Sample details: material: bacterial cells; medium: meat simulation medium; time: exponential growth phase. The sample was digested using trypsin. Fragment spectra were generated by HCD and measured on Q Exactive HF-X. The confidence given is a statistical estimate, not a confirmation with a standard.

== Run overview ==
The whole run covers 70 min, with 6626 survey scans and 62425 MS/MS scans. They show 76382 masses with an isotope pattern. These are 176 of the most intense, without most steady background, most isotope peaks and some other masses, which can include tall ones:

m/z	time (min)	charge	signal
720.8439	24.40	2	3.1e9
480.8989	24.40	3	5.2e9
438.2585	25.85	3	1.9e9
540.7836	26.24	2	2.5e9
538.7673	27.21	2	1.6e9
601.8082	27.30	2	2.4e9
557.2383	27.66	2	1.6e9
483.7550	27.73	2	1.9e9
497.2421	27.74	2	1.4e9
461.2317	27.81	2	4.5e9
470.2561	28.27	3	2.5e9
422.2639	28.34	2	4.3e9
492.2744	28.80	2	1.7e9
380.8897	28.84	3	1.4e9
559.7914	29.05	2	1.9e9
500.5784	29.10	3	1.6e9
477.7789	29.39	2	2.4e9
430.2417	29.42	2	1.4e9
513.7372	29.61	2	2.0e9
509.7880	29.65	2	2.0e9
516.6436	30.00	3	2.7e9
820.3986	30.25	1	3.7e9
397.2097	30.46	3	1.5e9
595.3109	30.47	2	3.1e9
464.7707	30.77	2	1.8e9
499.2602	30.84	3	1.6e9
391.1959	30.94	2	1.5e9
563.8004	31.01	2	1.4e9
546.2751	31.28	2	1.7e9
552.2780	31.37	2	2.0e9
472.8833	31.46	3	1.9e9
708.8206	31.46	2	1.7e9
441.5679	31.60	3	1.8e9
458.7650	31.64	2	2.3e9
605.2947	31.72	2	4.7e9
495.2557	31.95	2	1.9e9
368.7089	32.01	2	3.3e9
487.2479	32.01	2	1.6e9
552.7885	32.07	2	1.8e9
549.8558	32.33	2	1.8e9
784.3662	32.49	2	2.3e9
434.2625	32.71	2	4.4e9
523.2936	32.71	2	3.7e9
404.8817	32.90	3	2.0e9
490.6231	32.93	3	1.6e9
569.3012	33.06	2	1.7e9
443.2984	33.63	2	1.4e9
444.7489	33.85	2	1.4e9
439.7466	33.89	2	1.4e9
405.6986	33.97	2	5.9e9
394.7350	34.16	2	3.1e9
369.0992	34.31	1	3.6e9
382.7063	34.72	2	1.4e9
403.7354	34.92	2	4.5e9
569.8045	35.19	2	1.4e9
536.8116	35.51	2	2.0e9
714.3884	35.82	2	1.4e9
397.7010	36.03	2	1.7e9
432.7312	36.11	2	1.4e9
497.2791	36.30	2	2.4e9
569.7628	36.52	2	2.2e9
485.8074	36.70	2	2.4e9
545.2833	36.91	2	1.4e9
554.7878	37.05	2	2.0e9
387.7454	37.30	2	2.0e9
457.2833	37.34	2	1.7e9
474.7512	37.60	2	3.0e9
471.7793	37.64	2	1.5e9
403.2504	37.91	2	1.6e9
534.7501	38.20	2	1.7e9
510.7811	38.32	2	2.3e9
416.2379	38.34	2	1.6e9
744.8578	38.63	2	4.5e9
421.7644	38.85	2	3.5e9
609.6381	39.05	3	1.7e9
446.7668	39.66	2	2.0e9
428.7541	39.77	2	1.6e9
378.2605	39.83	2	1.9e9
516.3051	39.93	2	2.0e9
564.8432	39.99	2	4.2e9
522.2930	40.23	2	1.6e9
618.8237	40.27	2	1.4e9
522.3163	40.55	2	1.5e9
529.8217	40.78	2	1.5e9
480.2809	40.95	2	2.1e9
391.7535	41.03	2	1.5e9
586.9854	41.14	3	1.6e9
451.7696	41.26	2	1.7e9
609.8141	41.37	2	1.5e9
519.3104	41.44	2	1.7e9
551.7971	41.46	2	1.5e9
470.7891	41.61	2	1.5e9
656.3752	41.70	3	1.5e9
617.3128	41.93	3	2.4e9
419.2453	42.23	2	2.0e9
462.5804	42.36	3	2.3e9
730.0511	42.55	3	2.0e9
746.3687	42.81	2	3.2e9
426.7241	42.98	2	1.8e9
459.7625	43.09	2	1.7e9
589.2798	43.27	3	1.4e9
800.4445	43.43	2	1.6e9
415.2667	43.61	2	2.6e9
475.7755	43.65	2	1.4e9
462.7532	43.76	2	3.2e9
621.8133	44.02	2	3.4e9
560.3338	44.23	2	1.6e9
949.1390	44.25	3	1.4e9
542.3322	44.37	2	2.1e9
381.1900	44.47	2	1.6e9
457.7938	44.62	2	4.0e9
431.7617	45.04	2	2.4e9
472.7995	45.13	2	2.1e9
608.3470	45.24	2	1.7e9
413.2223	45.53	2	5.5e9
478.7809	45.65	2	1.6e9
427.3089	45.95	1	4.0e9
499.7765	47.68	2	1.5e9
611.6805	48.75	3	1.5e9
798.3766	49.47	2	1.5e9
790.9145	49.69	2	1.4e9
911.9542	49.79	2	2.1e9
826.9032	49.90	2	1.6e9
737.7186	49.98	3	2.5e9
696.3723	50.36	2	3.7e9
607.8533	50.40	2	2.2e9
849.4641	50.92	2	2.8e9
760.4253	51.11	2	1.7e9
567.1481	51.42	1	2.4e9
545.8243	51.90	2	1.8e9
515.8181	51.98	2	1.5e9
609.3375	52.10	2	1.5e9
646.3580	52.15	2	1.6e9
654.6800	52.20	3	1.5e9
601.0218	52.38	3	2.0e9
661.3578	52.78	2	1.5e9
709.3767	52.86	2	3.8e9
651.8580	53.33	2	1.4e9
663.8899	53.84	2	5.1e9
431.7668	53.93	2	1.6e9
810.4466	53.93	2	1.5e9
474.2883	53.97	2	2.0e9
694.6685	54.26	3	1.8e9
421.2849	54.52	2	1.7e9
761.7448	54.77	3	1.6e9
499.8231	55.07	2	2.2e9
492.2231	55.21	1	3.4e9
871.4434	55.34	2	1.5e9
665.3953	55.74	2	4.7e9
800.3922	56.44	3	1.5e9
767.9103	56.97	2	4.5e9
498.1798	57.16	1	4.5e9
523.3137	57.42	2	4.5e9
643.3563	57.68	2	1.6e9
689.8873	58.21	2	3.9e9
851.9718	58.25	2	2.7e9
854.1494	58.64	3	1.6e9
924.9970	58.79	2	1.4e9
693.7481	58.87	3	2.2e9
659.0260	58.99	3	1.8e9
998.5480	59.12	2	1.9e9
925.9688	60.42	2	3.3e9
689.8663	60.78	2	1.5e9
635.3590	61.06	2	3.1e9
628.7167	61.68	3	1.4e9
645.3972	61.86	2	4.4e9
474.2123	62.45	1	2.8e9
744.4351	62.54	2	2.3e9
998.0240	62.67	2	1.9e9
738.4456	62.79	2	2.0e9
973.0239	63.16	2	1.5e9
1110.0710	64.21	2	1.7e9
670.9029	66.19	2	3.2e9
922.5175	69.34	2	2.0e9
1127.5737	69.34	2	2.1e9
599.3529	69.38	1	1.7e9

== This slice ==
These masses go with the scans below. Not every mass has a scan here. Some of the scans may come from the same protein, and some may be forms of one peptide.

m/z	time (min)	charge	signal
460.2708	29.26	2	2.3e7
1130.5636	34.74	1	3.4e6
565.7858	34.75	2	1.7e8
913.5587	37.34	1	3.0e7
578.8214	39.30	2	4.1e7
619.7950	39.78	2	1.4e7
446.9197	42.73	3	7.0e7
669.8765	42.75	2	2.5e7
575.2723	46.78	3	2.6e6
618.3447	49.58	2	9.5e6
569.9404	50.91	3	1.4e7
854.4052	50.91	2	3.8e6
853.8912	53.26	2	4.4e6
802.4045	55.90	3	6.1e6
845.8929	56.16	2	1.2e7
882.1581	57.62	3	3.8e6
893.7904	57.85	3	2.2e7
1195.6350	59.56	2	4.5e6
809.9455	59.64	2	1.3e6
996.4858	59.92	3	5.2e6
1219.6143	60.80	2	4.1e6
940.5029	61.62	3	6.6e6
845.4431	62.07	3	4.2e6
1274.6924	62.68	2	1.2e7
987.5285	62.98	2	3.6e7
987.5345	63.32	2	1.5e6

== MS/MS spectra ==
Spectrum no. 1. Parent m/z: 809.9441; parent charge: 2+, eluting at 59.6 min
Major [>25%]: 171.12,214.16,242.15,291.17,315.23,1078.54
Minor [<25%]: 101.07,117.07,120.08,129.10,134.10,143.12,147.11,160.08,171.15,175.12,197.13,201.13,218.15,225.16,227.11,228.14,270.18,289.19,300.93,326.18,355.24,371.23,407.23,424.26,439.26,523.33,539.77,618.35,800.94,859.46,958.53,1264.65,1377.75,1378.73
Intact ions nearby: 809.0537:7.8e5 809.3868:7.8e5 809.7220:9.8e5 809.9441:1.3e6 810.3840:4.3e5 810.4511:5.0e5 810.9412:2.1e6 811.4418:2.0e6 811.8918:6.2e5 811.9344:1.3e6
Likeliest peptide: QILSVPFSVNFPDR (90%)
Interpreted peaks:
ion	m/z
a1	101.07
Imm-F	120.08
y1	175.12
a2	214.16
b2	242.15
b3	355.24
b4-H2O	424.26
b5-H2O	523.33
y9^2+	539.77
precursor-H2O^2+	800.94
y9	1078.54
y11	1264.65

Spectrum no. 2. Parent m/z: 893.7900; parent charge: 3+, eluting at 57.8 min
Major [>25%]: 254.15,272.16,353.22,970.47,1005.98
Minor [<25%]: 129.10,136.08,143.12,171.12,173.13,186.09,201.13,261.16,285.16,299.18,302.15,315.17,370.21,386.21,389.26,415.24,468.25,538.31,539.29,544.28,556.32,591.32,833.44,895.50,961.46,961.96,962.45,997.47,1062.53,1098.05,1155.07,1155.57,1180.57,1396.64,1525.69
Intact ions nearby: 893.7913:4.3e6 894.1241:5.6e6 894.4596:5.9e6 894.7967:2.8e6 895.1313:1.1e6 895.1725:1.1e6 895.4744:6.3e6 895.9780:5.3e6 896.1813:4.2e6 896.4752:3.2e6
Likeliest peptide: GITVNAIAPGFIETDMTDELSDKNK (99%)
Interpreted peaks:
ion	m/z
y1-H2O	129.10
a2	143.12
b2	171.12
internal TV-CO	173.13
internal NA	186.09
internal TV	201.13
b3-H2O	254.15
y2	261.16
b3	272.16
internal VNA	285.16
internal NAI	299.18
internal PGF	302.15
internal TVN	315.17
b4-H2O	353.22
internal NAIA	370.21
internal TVNA	386.21
y3	389.26
internal PGFI	415.24
b5-NH3	468.25
b6-H2O	538.31
b6-NH3	539.29
internal PGFIE	544.28
b6	556.32
y5	591.32
y7	833.44
y17-H2O^2+	961.46
y17-H2O^2+ iso1	961.96
y17^2+	970.47
y18-NH3^2+	997.47
y18^2+	1005.98
y19^2+	1062.53
y20^2+	1098.05
y21^2+	1155.07
y21^2+ iso1	1155.57
y10	1180.57
y12	1396.64
y13	1525.69

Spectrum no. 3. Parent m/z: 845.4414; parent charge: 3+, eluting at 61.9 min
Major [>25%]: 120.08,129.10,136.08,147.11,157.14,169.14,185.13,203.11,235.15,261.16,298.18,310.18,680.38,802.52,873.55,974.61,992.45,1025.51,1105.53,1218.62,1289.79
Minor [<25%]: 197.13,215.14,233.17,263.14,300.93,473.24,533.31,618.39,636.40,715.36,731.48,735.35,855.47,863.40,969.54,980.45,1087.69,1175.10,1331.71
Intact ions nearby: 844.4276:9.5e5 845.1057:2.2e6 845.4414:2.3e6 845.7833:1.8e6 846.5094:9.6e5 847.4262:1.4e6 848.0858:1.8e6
Likeliest peptide: AIFNQFSGHSILLLEQDFYYK as its M+1 isotope (85%)
Interpreted peaks:
ion	m/z
Imm-F	120.08
y1-H2O	129.10
Imm-Y	136.08
y1	147.11
a2	157.14
b2	185.13
internal IF-CO	233.17
internal IF	261.16
y2	310.18
y3	473.24
y5	735.35
y6	863.40
y7	992.45
y8	1105.53
y19^2+	1175.10
y9	1218.62
y10	1331.71

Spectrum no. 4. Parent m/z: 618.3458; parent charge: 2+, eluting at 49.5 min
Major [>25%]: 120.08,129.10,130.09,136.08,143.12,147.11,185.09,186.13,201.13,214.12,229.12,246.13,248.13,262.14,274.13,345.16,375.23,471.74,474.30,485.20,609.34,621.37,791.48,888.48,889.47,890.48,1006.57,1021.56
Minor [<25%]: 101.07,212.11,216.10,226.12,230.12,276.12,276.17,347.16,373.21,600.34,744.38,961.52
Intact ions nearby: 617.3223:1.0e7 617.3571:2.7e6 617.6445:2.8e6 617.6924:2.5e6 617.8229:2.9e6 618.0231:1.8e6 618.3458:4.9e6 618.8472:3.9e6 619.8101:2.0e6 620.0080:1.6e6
Likeliest peptide: QTSQGLFVLDK (99%)
Interpreted peaks:
ion	m/z
a1	101.07
Imm-F	120.08
y1-H2O	129.10
y1-NH3	130.09
y1	147.11
internal LD-CO	201.13
b2-H2O	212.11
internal SQ	216.10
internal LD	229.12
b2	230.12
y2	262.14
y3	375.23
y4	474.30
b5-NH3	485.20
precursor-H2O^2+	609.34
y5	621.37
b7-H2O	744.38
y7	791.48
y9	1006.57

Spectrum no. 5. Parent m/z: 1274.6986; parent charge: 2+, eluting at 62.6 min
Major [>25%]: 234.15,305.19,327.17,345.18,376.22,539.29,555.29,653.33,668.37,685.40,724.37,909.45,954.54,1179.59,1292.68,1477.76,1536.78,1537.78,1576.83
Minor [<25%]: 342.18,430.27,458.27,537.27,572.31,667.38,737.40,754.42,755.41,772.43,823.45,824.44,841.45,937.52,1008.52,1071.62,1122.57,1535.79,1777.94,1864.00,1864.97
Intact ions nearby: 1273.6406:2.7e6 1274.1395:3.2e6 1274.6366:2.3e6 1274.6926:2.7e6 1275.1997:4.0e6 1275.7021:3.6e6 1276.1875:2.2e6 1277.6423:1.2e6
Likeliest peptide: SGSIINLSSIVGQIGNVGQANYAASK (90%)
Interpreted peaks:
ion	m/z
y2	234.15
y3	305.19
b4-H2O	327.17
b4	345.18
y4	376.22
a5	430.27
b5	458.27
y5	539.29
b6-NH3	555.29
b6	572.31
y6	653.33
b7-H2O	667.38
b7-NH3	668.37
b7	685.40
y7	724.37
b8-H2O	754.42
b8-NH3	755.41
b8	772.43
b9-H2O	841.45
y9	909.45
b10-H2O	954.54
y10	1008.52
b11	1071.62
y11	1122.57
y12	1179.59
y13	1292.68
y15	1477.76
y16	1576.83

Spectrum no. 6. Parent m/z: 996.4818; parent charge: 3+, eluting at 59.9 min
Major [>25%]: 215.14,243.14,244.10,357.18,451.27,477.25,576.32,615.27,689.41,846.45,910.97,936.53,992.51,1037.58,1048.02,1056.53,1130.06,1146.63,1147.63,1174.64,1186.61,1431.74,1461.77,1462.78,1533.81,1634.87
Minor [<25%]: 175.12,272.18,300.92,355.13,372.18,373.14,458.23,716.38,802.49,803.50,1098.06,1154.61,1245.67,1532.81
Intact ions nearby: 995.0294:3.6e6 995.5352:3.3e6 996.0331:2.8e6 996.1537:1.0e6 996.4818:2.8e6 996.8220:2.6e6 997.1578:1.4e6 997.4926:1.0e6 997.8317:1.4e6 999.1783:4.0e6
Likeliest peptide: IEEDQLM[+15.9949]QYEFIADAHTGSILDLYR as its M+1 isotope (80%); alternatively IEEDQ[+0.9840]LM[+15.9949]QYEFIADAHTGSILDLYR (10%)
A deamidated peptide is hard to tell from a heavier isotope of the unmodified one.
Interpreted peaks, assuming the first:
ion	m/z
y1	175.12
a2	215.14
b2	243.14
internal DQ	244.10
internal EDQ-H2O	355.13
internal DQL	357.18
b3	372.18
internal EDQ	373.14
y3	451.27
b5	615.27
y13^2+	716.38
y15^2+	846.45
y16^2+	910.97
y8	936.53
y17^2+	992.51
y9	1037.58
y18-NH3^2+	1048.02
y18^2+	1056.53
y19-CH4SO^2+	1098.06
y19^2+	1130.06
y10	1174.64
y20^2+	1186.61
y11	1245.67
y13	1431.74

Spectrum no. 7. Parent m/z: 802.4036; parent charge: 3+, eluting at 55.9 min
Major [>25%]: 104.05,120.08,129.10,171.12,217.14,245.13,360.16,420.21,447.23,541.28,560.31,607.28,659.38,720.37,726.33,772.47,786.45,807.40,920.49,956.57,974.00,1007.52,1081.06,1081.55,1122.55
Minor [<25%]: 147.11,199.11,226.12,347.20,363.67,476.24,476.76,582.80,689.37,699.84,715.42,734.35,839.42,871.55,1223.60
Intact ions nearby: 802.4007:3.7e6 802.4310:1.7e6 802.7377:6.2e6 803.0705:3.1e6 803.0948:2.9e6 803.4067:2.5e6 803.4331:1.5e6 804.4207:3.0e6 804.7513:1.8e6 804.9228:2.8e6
Likeliest peptide: TPFENHLLETTDSLSLMEAEK (99%)
Interpreted peaks:
ion	m/z
Imm-M	104.05
Imm-F	120.08
y1-H2O	129.10
y1	147.11
a2	171.12
b2	199.11
internal LM-CO	217.14
internal LM	245.13
y3	347.20
b6^2+	363.67
b7^2+	420.21
y4	476.24
b8^2+	476.76
b9^2+	541.28
b10-H2O^2+	582.80
y5	607.28
b12^2+	699.84
y6	720.37
b6	726.33
b13-H2O^2+	734.35
y7	807.40
b7	839.42
y8	920.49
y9	1007.52
b9	1081.55
y10	1122.55
y11	1223.60
Probable co-eluting peptide: NKPTFTPNVDTGDFVIVINADK/3 at m/z 802.43, with y4 447.23, y5 560.31, y6 659.38, b6 689.37, y7 772.47

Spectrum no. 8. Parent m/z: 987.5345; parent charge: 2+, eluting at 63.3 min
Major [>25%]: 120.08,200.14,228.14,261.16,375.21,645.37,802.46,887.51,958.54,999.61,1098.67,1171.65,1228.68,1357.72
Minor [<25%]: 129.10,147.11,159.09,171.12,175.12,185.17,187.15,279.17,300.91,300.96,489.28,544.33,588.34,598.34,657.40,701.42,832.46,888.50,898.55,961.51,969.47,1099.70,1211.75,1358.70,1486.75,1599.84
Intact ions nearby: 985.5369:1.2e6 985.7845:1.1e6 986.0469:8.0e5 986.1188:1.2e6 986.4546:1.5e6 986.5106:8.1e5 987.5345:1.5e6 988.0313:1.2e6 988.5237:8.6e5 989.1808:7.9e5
Likeliest peptide: NLFLEEGPIEGSWIELK (90%)
Interpreted peaks:
ion	m/z
Imm-F	120.08
y1-H2O	129.10
y1	147.11
Imm-W	159.09
a2	200.14
b2	228.14
internal LF	261.16
b3	375.21
y7	832.46
y8	961.51
y10	1171.65
y11	1228.68
y12	1357.72
y13	1486.75
y14	1599.84

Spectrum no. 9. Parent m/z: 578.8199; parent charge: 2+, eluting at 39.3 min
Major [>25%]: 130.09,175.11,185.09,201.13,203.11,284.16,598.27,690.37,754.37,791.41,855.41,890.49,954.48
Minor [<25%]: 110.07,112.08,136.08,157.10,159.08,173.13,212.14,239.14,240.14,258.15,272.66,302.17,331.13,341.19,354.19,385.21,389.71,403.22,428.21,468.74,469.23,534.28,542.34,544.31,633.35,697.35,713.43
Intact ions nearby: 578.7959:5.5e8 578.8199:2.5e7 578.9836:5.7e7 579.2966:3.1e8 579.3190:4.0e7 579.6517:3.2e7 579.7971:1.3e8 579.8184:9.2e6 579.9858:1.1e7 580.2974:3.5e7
Likeliest peptide: SDQIVLQEPK (60%)
Interpreted peaks:
ion	m/z
y1-NH3	130.09
b3	331.13
y6	713.43

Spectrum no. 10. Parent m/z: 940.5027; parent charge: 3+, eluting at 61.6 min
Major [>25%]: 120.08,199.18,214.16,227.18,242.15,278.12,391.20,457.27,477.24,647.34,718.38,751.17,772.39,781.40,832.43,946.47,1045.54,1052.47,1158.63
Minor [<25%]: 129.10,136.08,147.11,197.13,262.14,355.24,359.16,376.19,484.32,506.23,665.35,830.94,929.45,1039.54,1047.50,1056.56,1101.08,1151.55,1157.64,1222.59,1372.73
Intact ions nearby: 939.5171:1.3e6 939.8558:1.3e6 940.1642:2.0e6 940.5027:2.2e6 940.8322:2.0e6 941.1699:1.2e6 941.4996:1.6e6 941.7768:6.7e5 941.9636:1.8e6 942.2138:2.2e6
Likeliest peptide: QLIDETKEVFGSVDVLVNNAGITNDK as its M+1 isotope (99%)
Interpreted peaks:
ion	m/z
Imm-F	120.08
y1-H2O	129.10
y1	147.11
internal LI-CO	199.18
a2	214.16
internal LI	227.18
b2	242.15
y2	262.14
b3	355.24
y3-NH3	359.16
y3	376.19
internal VFGS	391.20
y4	477.24
y6	647.34
b12-H2O^2+	665.35
y7	718.38
b14-H2O^2+	772.39
b14^2+	781.40
b15^2+	830.94
y8	832.43
y9-NH3	929.45
y9	946.47
b9-NH3	1039.54
y10	1045.54
y11	1158.63
y13	1372.73

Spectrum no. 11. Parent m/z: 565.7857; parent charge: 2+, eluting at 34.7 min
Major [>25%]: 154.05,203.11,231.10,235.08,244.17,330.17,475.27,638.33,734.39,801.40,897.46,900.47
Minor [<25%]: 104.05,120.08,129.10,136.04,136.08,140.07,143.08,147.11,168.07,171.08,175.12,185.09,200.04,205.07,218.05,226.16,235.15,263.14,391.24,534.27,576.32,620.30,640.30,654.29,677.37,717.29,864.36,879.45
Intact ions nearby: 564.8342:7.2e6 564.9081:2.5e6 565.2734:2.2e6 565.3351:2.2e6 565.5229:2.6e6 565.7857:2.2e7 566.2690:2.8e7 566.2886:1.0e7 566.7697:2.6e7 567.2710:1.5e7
Likeliest peptide: TEVYYGGVSR (99%)
Interpreted peaks:
ion	m/z
Imm-Y	136.08
y1	175.12
a2	203.11
b2	231.10
internal VY-CO	235.15
internal VY	263.14
b3	330.17
y5	475.27
y6	638.33
y7	801.40
y8	900.47
Probable co-eluting peptide: SM[+15.9949]YGTGQFPK/2 at m/z 566.27, with y1 147.11, b2 235.08, y2 244.17, y3 391.24, y5 576.32, y6 677.37, y7 734.39, y8 897.46

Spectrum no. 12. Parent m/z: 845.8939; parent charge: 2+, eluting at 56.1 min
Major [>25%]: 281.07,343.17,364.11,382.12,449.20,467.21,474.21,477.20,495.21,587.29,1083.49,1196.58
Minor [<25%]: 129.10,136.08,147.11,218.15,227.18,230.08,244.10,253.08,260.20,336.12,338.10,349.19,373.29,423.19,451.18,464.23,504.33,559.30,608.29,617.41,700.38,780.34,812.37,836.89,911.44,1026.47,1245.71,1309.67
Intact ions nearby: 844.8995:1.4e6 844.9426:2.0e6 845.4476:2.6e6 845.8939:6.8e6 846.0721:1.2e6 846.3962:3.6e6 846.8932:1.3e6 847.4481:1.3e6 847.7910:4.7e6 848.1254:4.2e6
Likeliest peptide: C[+39.9949]HTILGDVSNFDMAK (75%)
Interpreted peaks:
ion	m/z
y1-H2O	129.10
y1	147.11
y2	218.15
internal IL	227.18
a2	253.08
b2	281.07
y3	349.19
b3-H2O	364.11
b3	382.12
a4	467.21
b4-H2O	477.20
b4	495.21
b5	608.29
b7	780.34
y7	812.37
precursor-H2O^2+	836.89
y8	911.44
y9	1026.47
y10	1083.49
y11	1196.58
y12	1309.67

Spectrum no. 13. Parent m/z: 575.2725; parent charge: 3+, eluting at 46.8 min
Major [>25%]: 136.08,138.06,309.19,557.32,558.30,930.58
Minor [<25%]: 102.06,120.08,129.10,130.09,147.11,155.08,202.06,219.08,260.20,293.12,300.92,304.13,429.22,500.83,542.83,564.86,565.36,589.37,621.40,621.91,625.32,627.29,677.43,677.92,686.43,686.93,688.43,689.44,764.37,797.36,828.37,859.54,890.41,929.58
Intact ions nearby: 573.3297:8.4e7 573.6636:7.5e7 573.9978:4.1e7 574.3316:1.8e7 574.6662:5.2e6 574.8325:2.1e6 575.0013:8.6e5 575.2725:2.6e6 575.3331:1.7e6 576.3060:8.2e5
Likeliest peptide: C[+57.0215]HTILGDVSNFDM[+15.9949]AK (90%)
Interpreted peaks:
ion	m/z
Imm-F	120.08
y1-H2O	129.10
y1-NH3	130.09
y1	147.11
b5	625.32
y5	627.29
y7-CH4SO	764.37
b7	797.36
y7	828.37

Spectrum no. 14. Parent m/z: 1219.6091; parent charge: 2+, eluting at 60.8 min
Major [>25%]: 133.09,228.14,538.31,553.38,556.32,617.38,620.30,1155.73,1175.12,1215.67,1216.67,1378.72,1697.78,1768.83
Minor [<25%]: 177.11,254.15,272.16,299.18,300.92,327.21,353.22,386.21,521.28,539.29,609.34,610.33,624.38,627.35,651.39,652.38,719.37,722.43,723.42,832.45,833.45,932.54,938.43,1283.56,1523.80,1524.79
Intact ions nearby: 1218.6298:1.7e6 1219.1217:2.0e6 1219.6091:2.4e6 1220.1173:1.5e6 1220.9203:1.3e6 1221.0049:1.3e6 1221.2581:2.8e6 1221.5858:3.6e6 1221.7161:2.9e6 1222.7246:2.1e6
Likeliest peptide: GITVNAIAPGFIETDMTDELSDK as its M+1 isotope (90%)
Interpreted peaks:
ion	m/z
b3-H2O	254.15
b3	272.16
internal NAI	299.18
b4-H2O	353.22
internal TVNA	386.21
b6-H2O	538.31
b6-NH3	539.29
b6	556.32
b7-H2O	651.39
b7-NH3	652.38
b8-H2O	722.43
b8-NH3	723.42
y8	938.43
y11	1283.56
y15	1697.78
y16	1768.83

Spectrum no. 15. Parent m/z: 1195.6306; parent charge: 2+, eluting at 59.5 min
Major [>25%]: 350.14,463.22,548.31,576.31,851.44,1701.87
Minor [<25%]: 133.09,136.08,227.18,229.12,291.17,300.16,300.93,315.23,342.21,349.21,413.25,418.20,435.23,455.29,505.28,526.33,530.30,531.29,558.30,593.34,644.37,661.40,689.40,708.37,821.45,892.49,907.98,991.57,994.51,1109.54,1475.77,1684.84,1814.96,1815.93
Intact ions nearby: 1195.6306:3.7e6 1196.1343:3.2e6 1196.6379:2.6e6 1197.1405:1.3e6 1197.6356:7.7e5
Likeliest peptide: YADLIIPEGGQNQVAIDLMTTK (90%)
Interpreted peaks:
ion	m/z
Imm-Y	136.08
internal LI	227.18
internal DL	229.12
internal ADL	300.16
internal DLI	342.21
y3	349.21
b3	350.14
internal ADLI	413.25
a4	435.23
internal DLII	455.29
b4	463.22
a5	548.31
b5-H2O	558.30
b5	576.31
y5	593.34
a6	661.40
b6	689.40
y6	708.37
y7	821.45
y16^2+	851.44
y8	892.49
y17^2+	907.98
y14	1475.77
y16-NH3	1684.84
y16	1701.87
y17	1814.96

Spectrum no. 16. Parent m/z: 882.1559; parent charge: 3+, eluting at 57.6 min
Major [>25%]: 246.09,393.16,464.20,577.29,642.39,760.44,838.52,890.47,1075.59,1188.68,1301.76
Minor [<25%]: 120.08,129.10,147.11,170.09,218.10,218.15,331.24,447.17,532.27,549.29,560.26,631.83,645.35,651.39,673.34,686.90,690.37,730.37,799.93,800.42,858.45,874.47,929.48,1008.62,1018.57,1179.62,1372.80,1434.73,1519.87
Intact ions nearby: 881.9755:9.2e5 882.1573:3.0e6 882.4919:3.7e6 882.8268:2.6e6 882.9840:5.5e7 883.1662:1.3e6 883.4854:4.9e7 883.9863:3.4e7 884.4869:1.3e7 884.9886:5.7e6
Likeliest peptide: VLSDLGHTDQITIGDAGLPVPEGVLK (60%)
Interpreted peaks:
ion	m/z
y1-H2O	129.10
y1	147.11
b12-H2O^2+	631.83
y6	642.39
y8	838.52
y10	1008.62
b11	1179.62

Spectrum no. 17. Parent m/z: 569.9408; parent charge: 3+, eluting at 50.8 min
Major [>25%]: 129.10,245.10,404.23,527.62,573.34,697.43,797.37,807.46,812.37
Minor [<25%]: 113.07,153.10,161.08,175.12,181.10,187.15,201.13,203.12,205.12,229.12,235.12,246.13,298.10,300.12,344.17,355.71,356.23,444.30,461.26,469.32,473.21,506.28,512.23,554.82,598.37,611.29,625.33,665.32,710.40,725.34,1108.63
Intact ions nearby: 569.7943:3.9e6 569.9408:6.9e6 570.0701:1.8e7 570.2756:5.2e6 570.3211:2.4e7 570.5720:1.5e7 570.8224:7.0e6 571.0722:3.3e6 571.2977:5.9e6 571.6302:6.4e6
Relative to scan 13, this peptide measures about 16.00 Da lighter. Recurring here: that scan's b7. Moved by the same mass: scan 13's y5 to 611.29, y7 to 812.37.
Likeliest peptide: C[+57.0215]HTILGDVSNFDMAK (90%)
Interpreted peaks:
ion	m/z
y1-H2O	129.10
y2-NH3	201.13
b2	298.10
b4	512.23
y5	611.29
y6	725.34
b7	797.37
y7	812.37
Probable co-eluting peptide: KNLIEVPM[+15.9949]VESTIPHEVIGR/4 at m/z 570.07, with y1 175.12, y4 444.30, b4 469.32, y5 573.34, b5 598.37, b6 697.43, y6 710.40, y7 807.46, y10 1108.63

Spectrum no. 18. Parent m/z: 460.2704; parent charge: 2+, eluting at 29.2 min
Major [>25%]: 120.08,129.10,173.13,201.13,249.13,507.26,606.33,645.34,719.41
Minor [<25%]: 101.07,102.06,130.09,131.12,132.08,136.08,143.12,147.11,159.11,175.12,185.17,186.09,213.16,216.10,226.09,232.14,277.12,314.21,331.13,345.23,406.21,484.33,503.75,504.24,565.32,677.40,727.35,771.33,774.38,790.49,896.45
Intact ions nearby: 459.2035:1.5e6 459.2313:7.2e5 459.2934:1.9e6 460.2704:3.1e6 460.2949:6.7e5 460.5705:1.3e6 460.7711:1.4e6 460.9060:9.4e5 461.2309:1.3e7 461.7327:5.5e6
Likeliest peptide: TVIVTGSSR (99%)
Interpreted peaks:
ion	m/z
a2	173.13
y1	175.12
internal VI-CO	185.17
b2	201.13
internal VI	213.16
b3	314.21
y4	406.21
y5	507.26
y6	606.33
y7	719.41

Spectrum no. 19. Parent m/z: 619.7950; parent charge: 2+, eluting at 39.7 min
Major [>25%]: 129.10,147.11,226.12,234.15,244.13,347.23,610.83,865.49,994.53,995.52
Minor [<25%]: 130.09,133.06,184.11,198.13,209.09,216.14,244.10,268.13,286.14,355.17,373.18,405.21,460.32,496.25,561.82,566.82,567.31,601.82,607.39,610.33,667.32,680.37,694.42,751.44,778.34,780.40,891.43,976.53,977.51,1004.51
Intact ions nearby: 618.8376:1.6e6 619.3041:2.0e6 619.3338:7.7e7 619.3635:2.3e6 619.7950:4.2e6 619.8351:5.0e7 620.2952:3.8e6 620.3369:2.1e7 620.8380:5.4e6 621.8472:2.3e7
Likeliest peptide: DQSQLDFTER (50%)
Interpreted peaks:
ion	m/z
b2	244.10
y3	405.21
y5	667.32
y6	780.40
y7-NH3	891.43

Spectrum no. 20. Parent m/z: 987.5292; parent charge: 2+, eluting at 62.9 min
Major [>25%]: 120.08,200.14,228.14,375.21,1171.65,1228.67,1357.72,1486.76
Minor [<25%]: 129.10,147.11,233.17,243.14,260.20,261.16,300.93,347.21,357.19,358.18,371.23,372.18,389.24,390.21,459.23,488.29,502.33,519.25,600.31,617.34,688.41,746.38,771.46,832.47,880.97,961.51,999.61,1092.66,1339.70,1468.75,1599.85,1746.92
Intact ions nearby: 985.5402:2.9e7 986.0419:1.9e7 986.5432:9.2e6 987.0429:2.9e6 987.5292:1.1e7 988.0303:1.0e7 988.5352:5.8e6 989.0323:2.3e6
Same precursor as scan 8 and at about the same time. The peaks in common include that scan's y1, y7, y8, y10, y11, y12, y13 and y14.
Likeliest peptide: NLFLEEGPIEGSWIELK (99%)
Interpreted peaks:
ion	m/z
Imm-F	120.08
y1-H2O	129.10
y1	147.11
a2	200.14
b2	228.14
internal LF-CO	233.17
internal LE	243.14
y2	260.20
internal LF	261.16
a3	347.21
b3-NH3	358.18
y3-H2O	371.23
internal LEE	372.18
b3	375.21
y3	389.24
internal FLE	390.21
b4	488.29
y4	502.33
internal FLEE	519.25
b5-NH3	600.31
b5	617.34
y5	688.41
b6	746.38
y7	832.47
y8	961.51
y10	1171.65
y11	1228.67
y12-H2O	1339.70
y12	1357.72
y13-H2O	1468.75
y13	1486.76
y14	1599.85
y15	1746.92

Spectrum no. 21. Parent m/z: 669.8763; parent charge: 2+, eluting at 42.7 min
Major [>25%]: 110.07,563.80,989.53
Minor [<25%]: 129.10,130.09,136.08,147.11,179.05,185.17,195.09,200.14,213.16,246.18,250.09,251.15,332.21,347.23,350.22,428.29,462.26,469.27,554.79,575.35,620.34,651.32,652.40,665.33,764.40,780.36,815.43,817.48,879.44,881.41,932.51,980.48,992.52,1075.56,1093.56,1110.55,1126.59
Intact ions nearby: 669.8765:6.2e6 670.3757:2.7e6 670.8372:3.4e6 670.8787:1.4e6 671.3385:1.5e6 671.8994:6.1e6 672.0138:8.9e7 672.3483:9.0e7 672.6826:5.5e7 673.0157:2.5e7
Likeliest peptide: VIHGDEILDTVK (99%)
Interpreted peaks:
ion	m/z
Imm-H	110.07
y1-H2O	129.10
y1-NH3	130.09
y1	147.11
a2	185.17
internal HG	195.09
b2	213.16
y2	246.18
internal IH	251.15
b3-H2O	332.21
y3	347.23
b3	350.22
y4	462.26
y10-H2O^2+	554.79
y10^2+	563.80
y5	575.35
y11^2+	620.34
b6	651.32
b7	764.40
y7	817.48
y8	932.51
y9	989.53
b9	992.52
b10-H2O	1075.56
b10	1093.56
y10	1126.59

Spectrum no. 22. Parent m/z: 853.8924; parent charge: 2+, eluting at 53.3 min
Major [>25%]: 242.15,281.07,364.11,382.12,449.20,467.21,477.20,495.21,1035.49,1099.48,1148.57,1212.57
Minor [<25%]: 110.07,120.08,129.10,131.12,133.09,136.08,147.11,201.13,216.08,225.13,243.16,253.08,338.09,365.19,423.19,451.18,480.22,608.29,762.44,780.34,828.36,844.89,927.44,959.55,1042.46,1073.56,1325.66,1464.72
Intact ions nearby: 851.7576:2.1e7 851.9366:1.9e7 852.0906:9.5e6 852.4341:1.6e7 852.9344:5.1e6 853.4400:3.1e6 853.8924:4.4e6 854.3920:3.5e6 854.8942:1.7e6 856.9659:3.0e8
Relative to scan 13, the neutral mass is about 17.03 Da lighter. The peaks in common include that scan's y1 and y7. Shifted by that mass: that scan's b5 to 608.29, b7 to 780.34.
Likeliest peptide: C[+39.9949]HTILGDVSNFDM[+15.9949]AK (75%)
Interpreted peaks:
ion	m/z
Imm-H	110.07
Imm-F	120.08
y1-H2O	129.10
y1	147.11
y2-NH3	201.13
a2	253.08
b2	281.07
b3-H2O	364.11
y3	365.19
b3	382.12
a4	467.21
b4-H2O	477.20
y4	480.22
b4	495.21
b5	608.29
b7	780.34
y7	828.36
precursor-H2O^2+	844.89
y8	927.44
y10-CH4SO	1035.49
y9	1042.46
y10	1099.48
y11-CH4SO	1148.57
y11	1212.57
y12	1325.66

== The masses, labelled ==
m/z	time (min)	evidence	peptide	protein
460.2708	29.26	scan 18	TVIVTGSSR	fabG
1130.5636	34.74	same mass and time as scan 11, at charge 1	TEVYYGGVSR	PepSY domain-containing protein (A0AAW9JTB5)
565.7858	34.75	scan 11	TEVYYGGVSR	PepSY domain-containing protein (A0AAW9JTB5)
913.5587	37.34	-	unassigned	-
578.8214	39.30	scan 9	SDQIVLQEPK (uncertain)	udk, if the peptide is right
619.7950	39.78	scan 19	DQSQLDFTER (uncertain)	udk, if the peptide is right
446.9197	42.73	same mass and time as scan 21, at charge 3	VIHGDEILDTVK	PepSY domain-containing protein (A0AAW9JTB5)
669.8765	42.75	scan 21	VIHGDEILDTVK	PepSY domain-containing protein (A0AAW9JTB5)
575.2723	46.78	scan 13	C[+57.0215]HTILGDVSNFDM[+15.9949]AK	fabG
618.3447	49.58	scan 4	QTSQGLFVLDK	CYTH domain-containing protein (A0AAW9K2I7)
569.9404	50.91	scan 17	C[+57.0215]HTILGDVSNFDMAK	fabG
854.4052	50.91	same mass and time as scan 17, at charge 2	C[+57.0215]HTILGDVSNFDMAK	fabG
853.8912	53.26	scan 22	C[+39.9949]HTILGDVSNFDM[+15.9949]AK (uncertain)	fabG, if the peptide is right
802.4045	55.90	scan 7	TPFENHLLETTDSLSLMEAEK	CYTH domain-containing protein (A0AAW9K2I7)
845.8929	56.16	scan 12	C[+39.9949]HTILGDVSNFDMAK (uncertain)	fabG, if the peptide is right
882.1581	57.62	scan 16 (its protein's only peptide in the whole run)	VLSDLGHTDQITIGDAGLPVPEGVLK (uncertain)	rbsD, if the peptide is right (rests on one peptide)
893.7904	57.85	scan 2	GITVNAIAPGFIETDMTDELSDKNK	fabG
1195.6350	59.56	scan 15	YADLIIPEGGQNQVAIDLMTTK	udk
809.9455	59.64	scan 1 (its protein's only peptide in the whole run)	QILSVPFSVNFPDR	DegV family protein (A0AAW9JTQ7) (rests on one peptide)
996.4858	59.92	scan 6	IEEDQLM[+15.9949]QYEFIADAHTGSILDLYR as its M+1 isotope (uncertain)	PepSY domain-containing protein (A0AAW9JTB5)
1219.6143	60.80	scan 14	GITVNAIAPGFIETDMTDELSDK as its M+1 isotope	fabG
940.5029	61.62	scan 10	QLIDETKEVFGSVDVLVNNAGITNDK as its M+1 isotope	fabG
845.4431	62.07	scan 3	AIFNQFSGHSILLLEQDFYYK as its M+1 isotope	udk
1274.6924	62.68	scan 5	SGSIINLSSIVGQIGNVGQANYAASK	fabG
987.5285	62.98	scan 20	NLFLEEGPIEGSWIELK	PepSY domain-containing protein (A0AAW9JTB5)
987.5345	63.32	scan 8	NLFLEEGPIEGSWIELK	PepSY domain-containing protein (A0AAW9JTB5)

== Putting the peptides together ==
- Scans 2, 5, 10, 13, 14, 17 and 18: 6 peptides of 3-oxoacyl-[acyl-carrier-protein] reductase (fabG, A0AAW9JX69). These scans cover residues 7-15, 55-95, 132-157 and 175-199 of its 245 residues. Scans 12 and 22 may belong here too.
- Scans 3 and 15: 2 peptides of Uridine kinase (udk, A0AAW9JTT2). These scans cover residues 25-45 and 180-201 of its 209 residues. Scans 9 and 19 may belong here too.
- Scans 4 and 7: 2 peptides of CYTH domain-containing protein (RAK27_07555, A0AAW9K2I7). These scans cover residues 69-89 and 130-140 of its 193 residues.
- Scans 6, 8, 11, 20 and 21: 4 peptides of PepSY domain-containing protein (RAK27_15650, A0AAW9JTB5). These scans cover residues 38-66 and 77-111 of its 112 residues.